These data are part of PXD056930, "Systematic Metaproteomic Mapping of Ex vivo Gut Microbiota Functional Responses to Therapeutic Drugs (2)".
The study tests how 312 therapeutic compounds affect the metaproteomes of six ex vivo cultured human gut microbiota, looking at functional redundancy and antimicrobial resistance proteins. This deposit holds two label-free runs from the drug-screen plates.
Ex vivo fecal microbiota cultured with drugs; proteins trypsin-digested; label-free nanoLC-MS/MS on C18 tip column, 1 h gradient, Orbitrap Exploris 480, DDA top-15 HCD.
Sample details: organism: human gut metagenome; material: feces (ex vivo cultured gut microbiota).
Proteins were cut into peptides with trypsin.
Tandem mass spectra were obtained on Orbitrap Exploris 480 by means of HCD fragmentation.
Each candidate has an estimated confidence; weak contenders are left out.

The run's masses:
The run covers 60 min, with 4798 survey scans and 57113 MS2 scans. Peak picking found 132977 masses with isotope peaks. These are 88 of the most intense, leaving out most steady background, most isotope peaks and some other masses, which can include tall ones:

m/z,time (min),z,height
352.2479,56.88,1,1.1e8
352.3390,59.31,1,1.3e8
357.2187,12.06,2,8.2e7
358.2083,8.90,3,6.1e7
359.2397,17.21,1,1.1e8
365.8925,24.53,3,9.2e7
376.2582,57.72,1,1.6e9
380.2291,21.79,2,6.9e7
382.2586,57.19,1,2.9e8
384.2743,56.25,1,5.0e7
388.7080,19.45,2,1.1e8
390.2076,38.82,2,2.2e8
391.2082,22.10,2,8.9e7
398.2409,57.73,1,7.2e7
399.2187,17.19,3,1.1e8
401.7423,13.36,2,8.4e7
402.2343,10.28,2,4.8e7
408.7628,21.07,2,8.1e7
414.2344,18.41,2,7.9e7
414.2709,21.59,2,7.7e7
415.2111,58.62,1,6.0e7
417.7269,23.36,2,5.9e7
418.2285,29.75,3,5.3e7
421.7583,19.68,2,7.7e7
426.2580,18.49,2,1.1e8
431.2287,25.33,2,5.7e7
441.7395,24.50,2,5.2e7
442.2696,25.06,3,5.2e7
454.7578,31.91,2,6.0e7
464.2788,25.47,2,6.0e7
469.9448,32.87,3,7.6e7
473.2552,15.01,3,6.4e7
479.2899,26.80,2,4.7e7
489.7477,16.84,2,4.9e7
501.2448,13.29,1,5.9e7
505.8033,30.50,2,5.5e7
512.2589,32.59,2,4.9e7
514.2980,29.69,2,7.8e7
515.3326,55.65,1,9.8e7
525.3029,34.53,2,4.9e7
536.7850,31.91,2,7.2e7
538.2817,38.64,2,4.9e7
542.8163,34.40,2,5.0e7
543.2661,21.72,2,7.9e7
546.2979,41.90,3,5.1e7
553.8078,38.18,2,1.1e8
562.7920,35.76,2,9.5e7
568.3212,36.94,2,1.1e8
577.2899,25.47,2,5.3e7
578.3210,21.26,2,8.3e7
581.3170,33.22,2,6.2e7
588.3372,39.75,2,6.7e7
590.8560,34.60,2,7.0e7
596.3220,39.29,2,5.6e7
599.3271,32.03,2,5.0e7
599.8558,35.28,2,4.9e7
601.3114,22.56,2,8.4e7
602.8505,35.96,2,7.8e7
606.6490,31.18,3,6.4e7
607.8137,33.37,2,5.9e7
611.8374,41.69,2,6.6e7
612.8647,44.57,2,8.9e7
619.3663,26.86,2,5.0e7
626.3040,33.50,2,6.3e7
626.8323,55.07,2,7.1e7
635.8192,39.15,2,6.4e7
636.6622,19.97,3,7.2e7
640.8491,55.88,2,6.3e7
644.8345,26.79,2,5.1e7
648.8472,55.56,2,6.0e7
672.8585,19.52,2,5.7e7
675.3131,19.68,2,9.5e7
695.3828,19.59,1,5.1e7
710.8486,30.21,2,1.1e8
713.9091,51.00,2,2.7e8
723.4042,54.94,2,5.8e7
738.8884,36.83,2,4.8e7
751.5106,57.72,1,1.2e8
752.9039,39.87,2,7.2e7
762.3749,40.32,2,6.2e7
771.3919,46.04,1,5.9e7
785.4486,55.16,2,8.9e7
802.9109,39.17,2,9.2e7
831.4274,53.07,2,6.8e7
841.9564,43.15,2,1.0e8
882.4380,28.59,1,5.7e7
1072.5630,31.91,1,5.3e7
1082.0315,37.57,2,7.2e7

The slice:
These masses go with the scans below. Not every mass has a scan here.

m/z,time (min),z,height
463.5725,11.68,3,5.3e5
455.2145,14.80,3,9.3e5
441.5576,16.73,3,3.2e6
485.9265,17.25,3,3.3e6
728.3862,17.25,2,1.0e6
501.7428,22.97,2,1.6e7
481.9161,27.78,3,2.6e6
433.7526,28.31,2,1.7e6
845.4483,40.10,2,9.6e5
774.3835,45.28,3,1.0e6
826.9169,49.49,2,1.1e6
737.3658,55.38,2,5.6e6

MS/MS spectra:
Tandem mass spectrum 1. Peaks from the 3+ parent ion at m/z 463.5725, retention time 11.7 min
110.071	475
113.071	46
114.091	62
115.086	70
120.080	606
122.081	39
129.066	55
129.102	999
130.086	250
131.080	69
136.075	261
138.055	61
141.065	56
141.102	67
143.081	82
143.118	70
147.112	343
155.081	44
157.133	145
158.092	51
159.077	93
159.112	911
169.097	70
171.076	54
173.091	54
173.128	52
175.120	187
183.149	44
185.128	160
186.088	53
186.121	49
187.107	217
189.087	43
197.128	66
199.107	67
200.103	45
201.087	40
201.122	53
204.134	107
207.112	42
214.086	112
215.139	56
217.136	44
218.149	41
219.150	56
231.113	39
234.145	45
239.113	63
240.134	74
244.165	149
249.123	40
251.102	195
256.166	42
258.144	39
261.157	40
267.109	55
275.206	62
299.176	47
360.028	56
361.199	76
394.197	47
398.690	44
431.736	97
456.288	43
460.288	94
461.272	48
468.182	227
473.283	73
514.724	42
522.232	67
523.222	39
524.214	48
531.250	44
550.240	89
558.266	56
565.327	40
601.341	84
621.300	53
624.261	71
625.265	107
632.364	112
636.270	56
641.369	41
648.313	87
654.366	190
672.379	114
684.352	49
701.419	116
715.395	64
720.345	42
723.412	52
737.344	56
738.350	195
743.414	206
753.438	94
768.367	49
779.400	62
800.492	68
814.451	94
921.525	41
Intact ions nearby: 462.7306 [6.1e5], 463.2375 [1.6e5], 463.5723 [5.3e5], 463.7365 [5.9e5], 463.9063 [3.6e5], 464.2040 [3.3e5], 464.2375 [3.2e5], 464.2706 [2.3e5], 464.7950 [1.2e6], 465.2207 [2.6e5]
Top candidate: HESNPAVGHAITR
Confidence in the match: 99%
Identified fragments: 110.071 imm H, 158.092 y1-NH3, 175.120 y1, 186.121 y3-H2O²⁺, 239.113 a2, 267.109 b2, 299.176 y5²⁺, 460.288 y4, 461.272 y9²⁺, 468.182 b4, 636.270 b6, 654.366 y6, 753.438 y7, 921.525 y9

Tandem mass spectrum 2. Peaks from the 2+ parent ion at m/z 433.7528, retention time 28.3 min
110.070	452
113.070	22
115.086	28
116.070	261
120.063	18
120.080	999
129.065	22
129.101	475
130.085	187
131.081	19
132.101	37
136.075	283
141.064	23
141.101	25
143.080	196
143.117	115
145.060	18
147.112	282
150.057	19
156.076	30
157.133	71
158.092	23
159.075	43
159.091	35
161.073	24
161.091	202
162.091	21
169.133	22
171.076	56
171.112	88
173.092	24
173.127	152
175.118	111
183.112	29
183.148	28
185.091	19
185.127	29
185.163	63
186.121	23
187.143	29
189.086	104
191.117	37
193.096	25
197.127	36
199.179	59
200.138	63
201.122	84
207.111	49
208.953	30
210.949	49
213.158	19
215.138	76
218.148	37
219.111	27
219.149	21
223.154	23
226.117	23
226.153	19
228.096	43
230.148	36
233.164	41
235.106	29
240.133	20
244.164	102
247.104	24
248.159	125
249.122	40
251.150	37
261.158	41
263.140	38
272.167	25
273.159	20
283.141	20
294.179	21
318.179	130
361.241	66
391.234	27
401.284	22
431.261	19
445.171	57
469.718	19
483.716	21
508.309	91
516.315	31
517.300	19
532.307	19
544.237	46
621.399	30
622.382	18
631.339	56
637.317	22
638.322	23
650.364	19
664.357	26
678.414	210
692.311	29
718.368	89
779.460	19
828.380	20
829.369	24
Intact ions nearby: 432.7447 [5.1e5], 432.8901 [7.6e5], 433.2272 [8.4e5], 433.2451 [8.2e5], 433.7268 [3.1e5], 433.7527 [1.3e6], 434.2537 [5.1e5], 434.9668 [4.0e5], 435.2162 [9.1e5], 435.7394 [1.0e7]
Top candidate: STGLFLTK
Confidence in the match: 90%
Other contenders: STGIFLTK, 10%
Identified fragments (top candidate): 120.080 imm F, 129.101 y1-H2O, 130.085 y1-NH3, 147.112 y1, 161.091 a2, 171.076 b2-H2O, 189.086 b2, 228.096 b3-H2O, 230.148 y2-H2O, 248.159 y2, 318.179 internal GLF, 361.241 y3, 431.261 internal GLFL, 508.309 y4, 621.399 y5, 678.414 y6, 779.460 y7

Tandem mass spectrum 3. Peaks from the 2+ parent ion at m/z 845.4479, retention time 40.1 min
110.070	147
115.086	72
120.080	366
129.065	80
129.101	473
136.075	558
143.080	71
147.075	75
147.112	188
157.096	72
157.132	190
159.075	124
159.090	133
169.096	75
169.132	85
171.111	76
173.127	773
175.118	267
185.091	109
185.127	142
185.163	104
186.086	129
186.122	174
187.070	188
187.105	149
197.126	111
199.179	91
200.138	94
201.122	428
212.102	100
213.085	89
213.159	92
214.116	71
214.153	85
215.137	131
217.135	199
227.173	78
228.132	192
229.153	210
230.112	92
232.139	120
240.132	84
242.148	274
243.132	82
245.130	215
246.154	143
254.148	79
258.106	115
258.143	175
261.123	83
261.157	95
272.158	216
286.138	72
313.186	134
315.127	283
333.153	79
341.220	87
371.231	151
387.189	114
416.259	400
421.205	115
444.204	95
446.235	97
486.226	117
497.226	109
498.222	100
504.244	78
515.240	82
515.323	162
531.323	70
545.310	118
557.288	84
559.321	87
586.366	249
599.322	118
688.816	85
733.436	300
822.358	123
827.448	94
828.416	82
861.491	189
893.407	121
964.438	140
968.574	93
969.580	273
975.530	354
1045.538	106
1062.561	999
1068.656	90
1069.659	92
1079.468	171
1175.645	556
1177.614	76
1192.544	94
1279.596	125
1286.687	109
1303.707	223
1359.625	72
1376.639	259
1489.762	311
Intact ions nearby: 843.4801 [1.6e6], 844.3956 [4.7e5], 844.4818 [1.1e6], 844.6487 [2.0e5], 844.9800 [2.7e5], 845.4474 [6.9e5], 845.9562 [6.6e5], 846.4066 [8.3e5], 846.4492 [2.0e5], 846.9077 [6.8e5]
Top candidate: TVGEQLSNQFAVGLAR
Confidence in the match: 99%
Identified fragments: 120.080 imm F, 173.127 a2, 175.118 y1, 201.122 b2, 228.132 internal AVG, 240.132 b3-H2O, 242.148 internal GLA, 246.154 y2, 258.143 b3, 286.138 internal VGE, 315.127 internal GEQ, 387.189 b4, 416.259 y4, 446.235 internal QFAV, 497.226 b5-H2O, 498.222 b5-NH3, 515.240 b5, 515.323 y5, 586.366 y6, 733.436 y7, 861.491 y8, 975.530 y9, 1045.538 y10-NH3, 1062.561 y10, 1175.645 y11, 1286.687 y12-NH3, 1303.707 y12, 1489.762 y14

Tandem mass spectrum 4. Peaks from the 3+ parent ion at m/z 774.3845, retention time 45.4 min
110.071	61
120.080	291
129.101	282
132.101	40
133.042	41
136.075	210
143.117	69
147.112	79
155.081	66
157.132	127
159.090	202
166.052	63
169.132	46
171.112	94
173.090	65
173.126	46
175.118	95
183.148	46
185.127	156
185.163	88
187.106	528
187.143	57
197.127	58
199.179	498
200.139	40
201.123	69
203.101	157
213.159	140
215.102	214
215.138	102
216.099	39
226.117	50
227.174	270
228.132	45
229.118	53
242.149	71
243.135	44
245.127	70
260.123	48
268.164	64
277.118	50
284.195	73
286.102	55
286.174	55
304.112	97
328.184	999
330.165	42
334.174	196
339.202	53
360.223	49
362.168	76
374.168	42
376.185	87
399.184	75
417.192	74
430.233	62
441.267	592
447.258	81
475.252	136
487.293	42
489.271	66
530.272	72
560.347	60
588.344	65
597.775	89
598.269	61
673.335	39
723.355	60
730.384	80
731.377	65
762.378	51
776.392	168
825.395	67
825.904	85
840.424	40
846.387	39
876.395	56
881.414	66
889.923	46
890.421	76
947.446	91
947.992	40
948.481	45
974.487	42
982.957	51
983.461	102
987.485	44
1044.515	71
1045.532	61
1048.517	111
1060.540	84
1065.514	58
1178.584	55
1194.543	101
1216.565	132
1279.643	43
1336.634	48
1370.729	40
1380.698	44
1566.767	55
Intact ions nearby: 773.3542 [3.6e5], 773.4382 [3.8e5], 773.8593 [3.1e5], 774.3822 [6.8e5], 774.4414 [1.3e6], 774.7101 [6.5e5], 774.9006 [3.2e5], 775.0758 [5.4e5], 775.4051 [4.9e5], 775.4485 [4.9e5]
Top candidate: LATAWEGFTKGDWQNEVNVR
Confidence in the match: 99%
Identified fragments: 120.080 imm F, 157.132 a2, 159.090 imm W, 175.118 y1, 185.127 b2, 268.164 b3-H2O, 286.174 b3, 339.202 b4-H2O, 487.293 y4, 723.355 y12²⁺, 730.384 y6, 825.395 y14²⁺, 840.424 y7-H2O, 881.414 y15-NH3²⁺, 889.923 y15²⁺, 890.421 y15²⁺+i, 982.957 y16²⁺, 983.461 y16²⁺+i, 1044.515 y8, 1216.565 y10

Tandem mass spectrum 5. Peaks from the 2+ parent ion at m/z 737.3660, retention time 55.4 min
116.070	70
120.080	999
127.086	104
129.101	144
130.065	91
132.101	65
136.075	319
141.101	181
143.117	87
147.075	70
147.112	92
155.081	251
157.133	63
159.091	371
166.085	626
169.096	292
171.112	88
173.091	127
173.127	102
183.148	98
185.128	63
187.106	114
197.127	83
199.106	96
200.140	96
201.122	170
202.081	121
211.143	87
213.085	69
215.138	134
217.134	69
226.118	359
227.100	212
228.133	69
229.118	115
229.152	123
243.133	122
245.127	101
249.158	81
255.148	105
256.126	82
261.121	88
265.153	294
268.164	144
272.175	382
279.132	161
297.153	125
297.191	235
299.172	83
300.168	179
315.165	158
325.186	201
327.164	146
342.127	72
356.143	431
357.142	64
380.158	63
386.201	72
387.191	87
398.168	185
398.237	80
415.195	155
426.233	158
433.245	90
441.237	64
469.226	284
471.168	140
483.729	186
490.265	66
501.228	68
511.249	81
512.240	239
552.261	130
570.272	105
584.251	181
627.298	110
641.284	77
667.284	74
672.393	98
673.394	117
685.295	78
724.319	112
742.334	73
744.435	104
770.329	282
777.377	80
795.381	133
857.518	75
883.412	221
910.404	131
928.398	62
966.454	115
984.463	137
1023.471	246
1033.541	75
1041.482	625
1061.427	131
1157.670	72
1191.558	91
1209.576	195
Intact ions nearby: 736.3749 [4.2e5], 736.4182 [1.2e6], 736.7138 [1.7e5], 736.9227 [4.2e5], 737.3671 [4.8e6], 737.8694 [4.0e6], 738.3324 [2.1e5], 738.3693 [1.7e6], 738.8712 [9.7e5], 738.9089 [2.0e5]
Top candidate: WLDPEELTGPAVF
Confidence in the match: 99%
Identified fragments: 120.080 imm F, 159.091 imm W, 166.085 y1, 226.118 internal GPA, 256.126 internal TGP, 265.153 y2, 268.164 internal PAV, 272.175 a2, 300.168 b2, 325.186 internal GPAV, 327.164 internal TGPA, 342.127 internal DPE, 356.143 internal PEE, 415.195 b3, 433.245 y4, 469.226 internal PEEL, 471.168 internal DPEE, 490.265 y5, 512.240 b4, 570.272 internal PEELT, 627.298 internal PEELTG, 641.284 b5, 742.334 a6, 770.329 b6, 883.412 b7, 966.454 b8-H2O, 984.463 b8, 1023.471 b9-H2O, 1041.482 b9, 1191.558 b11-H2O, 1209.576 b11

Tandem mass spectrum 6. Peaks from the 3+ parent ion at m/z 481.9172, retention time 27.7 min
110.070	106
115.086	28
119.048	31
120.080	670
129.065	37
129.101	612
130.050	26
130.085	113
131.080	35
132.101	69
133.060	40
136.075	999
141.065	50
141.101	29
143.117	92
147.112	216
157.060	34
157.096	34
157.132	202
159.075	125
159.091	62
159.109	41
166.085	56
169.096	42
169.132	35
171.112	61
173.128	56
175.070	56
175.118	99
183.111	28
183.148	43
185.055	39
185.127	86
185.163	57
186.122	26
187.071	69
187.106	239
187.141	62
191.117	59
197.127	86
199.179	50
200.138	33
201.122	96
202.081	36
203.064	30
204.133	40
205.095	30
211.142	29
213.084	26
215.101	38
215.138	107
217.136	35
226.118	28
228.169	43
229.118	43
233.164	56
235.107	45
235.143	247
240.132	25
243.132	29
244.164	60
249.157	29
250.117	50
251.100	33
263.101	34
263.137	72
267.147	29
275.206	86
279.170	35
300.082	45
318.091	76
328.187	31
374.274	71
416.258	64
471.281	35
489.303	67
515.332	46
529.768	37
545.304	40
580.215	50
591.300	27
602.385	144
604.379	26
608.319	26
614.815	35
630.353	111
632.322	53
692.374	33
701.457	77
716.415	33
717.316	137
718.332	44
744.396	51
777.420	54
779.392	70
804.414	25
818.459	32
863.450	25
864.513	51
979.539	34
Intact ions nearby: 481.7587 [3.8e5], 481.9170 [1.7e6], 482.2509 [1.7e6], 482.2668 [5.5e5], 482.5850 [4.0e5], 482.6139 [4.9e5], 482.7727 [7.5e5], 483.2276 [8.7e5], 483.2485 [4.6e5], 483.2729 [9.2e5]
Top candidate: YVDSDYVLDVKK
Confidence in the match: 99%
Identified fragments: 129.101 y1-H2O, 130.085 y1-NH3, 136.075 imm Y, 147.112 y1, 235.143 a2, 263.137 b2, 275.206 y2, 300.082 internal DSD-H2O, 318.091 internal DSD, 328.187 internal VLD, 374.274 y3, 489.303 y4, 580.215 b5, 591.300 y10²⁺, 602.385 y5, 632.322 y11-NH3²⁺, 701.457 y6, 864.513 y7, 979.539 y8

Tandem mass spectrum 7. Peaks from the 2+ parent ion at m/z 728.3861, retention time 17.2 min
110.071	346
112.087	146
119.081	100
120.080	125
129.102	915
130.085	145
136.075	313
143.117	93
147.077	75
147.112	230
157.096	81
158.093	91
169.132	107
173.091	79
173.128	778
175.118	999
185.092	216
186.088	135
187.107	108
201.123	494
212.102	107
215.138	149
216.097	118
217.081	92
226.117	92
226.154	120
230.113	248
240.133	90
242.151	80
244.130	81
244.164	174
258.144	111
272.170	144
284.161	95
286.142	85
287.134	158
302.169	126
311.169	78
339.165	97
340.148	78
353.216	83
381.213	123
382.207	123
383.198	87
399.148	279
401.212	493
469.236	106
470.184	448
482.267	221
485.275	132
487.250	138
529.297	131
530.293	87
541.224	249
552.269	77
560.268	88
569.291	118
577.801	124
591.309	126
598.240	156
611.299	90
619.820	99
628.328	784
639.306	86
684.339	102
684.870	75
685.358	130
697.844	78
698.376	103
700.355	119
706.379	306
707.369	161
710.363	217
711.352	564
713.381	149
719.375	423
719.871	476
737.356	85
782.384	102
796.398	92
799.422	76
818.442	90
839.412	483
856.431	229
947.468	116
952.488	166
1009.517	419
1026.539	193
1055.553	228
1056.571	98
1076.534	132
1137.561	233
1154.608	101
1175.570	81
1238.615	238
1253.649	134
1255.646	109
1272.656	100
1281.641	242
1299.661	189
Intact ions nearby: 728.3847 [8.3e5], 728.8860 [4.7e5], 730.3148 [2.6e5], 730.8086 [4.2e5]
Top candidate: SITQGLGAGNRPER
Confidence in the match: 99%
Identified fragments: 112.087 imm R-NH3, 158.093 y1-NH3, 173.128 a2, 175.118 y1, 186.088 internal QG, 201.123 b2, 212.102 internal TQ-H2O, 215.138 internal IT, 230.113 internal TQ, 242.151 internal LGA, 284.161 b3-H2O, 287.134 y2-NH3, 302.169 b3, 383.198 y3-H2O, 401.212 y3, 469.236 b5-H2O, 487.250 b5, 569.291 y11-NH3²⁺, 577.801 y11²⁺, 619.820 y12-NH3²⁺, 628.328 y12²⁺, 684.870 y13²⁺, 710.363 y6-H2O, 711.352 y6-NH3, 719.375 prec-H2O²⁺, 719.871 prec-NH3²⁺, 782.384 y7-NH3, 799.422 y7, 839.412 y8-NH3, 856.431 y8, 952.488 y9-NH3, 1009.517 y10-NH3, 1026.539 y10, 1055.553 b11, 1137.561 y11-NH3, 1154.608 y11, 1238.615 y12-NH3, 1253.649 a13, 1255.646 y12, 1281.641 b13

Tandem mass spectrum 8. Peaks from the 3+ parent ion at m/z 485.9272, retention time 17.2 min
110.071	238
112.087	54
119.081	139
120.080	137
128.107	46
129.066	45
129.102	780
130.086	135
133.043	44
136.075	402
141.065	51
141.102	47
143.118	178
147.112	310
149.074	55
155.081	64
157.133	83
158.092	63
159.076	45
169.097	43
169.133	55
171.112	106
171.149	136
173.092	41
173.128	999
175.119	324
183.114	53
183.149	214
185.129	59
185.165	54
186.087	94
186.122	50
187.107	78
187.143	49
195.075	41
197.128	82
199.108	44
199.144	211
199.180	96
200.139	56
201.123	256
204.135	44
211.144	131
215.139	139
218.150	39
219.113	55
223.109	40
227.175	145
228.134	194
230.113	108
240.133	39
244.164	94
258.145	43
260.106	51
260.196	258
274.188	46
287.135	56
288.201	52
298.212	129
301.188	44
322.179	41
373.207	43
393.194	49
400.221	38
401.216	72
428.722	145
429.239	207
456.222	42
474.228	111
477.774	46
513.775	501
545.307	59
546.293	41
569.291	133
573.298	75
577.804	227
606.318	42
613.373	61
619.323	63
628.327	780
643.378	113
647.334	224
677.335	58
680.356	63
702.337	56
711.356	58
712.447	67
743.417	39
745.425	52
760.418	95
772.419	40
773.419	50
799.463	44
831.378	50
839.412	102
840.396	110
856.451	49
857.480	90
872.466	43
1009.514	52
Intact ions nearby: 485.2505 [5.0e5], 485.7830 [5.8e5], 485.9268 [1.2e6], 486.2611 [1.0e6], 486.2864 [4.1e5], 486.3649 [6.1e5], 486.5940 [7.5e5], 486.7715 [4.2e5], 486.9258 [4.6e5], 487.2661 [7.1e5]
The same neutral mass as scan 7, in a different charge state and at about the same time. Shared peaks include that scan's b2, y1, y3, y11²⁺ and y12²⁺.
Top candidate: SITQGLGAGNRPER
Confidence in the match: 90%
Identified fragments: 112.087 imm R-NH3, 158.092 y1-NH3, 173.128 a2, 175.119 y1, 183.114 b2-H2O, 186.087 internal GAG, 201.123 b2, 228.134 internal GLG, 287.135 y2-NH3, 400.221 internal ITQG, 401.216 y3, 428.722 y8²⁺, 513.775 y10²⁺, 569.291 y11-NH3²⁺, 577.804 y11²⁺, 619.323 y12-H2O²⁺, 628.327 y12²⁺, 839.412 y8-NH3, 1009.514 y10-NH3

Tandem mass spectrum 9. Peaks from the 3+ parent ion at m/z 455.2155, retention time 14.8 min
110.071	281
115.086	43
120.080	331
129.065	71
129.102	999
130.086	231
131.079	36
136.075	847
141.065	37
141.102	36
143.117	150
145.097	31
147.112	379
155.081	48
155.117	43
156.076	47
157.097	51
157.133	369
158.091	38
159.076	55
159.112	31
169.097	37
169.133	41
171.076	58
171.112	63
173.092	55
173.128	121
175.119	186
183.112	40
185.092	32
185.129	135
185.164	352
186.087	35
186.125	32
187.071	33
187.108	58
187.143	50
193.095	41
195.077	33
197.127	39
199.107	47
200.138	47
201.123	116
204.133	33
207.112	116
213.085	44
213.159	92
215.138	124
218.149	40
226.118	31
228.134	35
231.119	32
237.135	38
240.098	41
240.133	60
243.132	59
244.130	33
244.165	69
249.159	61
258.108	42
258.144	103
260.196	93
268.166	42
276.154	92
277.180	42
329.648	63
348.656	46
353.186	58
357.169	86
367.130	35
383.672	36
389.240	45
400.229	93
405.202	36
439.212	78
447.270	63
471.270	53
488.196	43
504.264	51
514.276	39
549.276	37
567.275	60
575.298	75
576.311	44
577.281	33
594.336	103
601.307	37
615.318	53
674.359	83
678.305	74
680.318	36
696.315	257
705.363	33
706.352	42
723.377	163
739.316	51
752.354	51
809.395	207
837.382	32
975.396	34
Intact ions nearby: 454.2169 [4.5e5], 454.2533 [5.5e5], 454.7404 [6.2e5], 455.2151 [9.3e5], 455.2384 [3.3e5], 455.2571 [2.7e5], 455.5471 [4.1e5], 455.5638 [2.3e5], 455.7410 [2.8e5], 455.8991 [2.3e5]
Top candidate: YKHNDMADLEK
Confidence in the match: 99%
Identified fragments: 110.071 imm H, 129.102 y1-H2O, 130.086 y1-NH3, 136.075 imm Y, 147.112 y1, 258.144 y2-H2O, 276.154 y2, 329.648 b5²⁺, 389.240 y3, 488.196 b8²⁺, 504.264 y4, 575.298 y5, 706.352 y6, 975.396 b8

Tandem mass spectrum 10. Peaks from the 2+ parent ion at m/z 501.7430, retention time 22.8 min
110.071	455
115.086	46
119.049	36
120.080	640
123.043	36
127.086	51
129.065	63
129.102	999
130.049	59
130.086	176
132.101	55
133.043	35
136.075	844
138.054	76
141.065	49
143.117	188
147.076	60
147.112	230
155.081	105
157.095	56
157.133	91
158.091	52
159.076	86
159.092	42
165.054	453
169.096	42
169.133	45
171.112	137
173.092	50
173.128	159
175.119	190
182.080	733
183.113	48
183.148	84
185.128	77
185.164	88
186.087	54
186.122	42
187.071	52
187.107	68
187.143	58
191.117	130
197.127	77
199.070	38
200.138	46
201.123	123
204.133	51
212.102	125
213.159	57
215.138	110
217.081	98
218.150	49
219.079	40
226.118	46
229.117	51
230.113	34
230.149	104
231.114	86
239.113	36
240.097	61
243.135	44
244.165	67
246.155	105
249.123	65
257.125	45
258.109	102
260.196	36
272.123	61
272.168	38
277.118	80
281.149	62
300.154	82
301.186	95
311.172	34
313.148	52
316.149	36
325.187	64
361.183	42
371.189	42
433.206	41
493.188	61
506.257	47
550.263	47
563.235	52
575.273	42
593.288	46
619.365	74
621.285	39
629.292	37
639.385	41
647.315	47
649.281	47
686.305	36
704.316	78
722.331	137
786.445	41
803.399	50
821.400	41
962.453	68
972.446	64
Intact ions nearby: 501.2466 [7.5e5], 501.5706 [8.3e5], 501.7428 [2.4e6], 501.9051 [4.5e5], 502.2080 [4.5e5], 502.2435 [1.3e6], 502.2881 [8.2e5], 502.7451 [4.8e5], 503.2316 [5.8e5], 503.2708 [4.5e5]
Top candidate: TKFESEVY
Confidence in the match: 60%
Other contenders: another sequence or form, 40%
Identified fragments: 120.080 imm F, 136.075 imm Y, 182.080 y1, 230.149 b2, 281.149 y2, 316.149 internal SEV, 493.188 internal FESE, 506.257 b4, 593.288 b5, 704.316 b6-H2O, 722.331 b6, 821.400 b7

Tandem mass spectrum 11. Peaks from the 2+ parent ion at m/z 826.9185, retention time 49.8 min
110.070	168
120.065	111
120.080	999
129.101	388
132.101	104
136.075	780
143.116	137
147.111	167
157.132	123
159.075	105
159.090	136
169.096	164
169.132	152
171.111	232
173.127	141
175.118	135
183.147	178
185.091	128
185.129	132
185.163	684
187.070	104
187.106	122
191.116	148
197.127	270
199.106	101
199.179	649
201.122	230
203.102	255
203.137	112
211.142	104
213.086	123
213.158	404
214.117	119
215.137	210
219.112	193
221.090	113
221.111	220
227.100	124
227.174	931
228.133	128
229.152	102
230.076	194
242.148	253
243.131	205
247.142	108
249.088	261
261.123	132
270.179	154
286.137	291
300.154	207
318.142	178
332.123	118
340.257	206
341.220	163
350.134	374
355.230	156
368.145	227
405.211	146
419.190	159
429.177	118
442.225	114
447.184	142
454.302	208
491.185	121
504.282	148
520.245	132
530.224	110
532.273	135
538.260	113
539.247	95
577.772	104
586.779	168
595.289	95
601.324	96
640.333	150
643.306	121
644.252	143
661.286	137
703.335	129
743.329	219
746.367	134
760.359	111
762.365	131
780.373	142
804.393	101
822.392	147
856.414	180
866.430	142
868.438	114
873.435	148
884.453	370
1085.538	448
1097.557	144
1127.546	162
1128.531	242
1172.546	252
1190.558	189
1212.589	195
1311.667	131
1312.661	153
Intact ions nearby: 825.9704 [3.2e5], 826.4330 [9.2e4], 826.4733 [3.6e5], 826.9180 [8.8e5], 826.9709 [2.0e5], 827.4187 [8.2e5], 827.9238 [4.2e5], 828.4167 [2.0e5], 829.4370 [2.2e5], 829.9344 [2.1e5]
Top candidate: VINDNFGIIEGLM[Oxidation]TT
Confidence in the match: 99%
Identified fragments: 120.065 y1, 120.080 imm F, 185.163 a2, 203.102 y2-H2O, 213.158 b2, 221.111 y2, 300.154 internal IEG, 350.134 y3-H2O, 368.145 y3, 419.190 internal GLM[Oxidation]T, 442.225 b4, 447.184 internal EGLM[Oxidation], 491.185 internal NDNF, 538.260 b5-H2O, 703.335 b6, 743.329 b7-NH3, 760.359 b7, 762.365 y7-H2O, 780.373 y7, 856.414 b8-NH3, 873.435 b8

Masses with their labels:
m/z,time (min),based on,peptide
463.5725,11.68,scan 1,HESNPAVGHAITR
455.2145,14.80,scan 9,YKHNDMADLEK
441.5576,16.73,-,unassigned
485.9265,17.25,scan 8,SITQGLGAGNRPER
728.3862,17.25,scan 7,SITQGLGAGNRPER
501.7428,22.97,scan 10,TKFESEVY (uncertain)
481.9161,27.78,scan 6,YVDSDYVLDVKK
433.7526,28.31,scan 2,STGLFLTK
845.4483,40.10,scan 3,TVGEQLSNQFAVGLAR
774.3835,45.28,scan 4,LATAWEGFTKGDWQNEVNVR
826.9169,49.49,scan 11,VINDNFGIIEGLM[Oxidation]TT
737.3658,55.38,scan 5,WLDPEELTGPAVF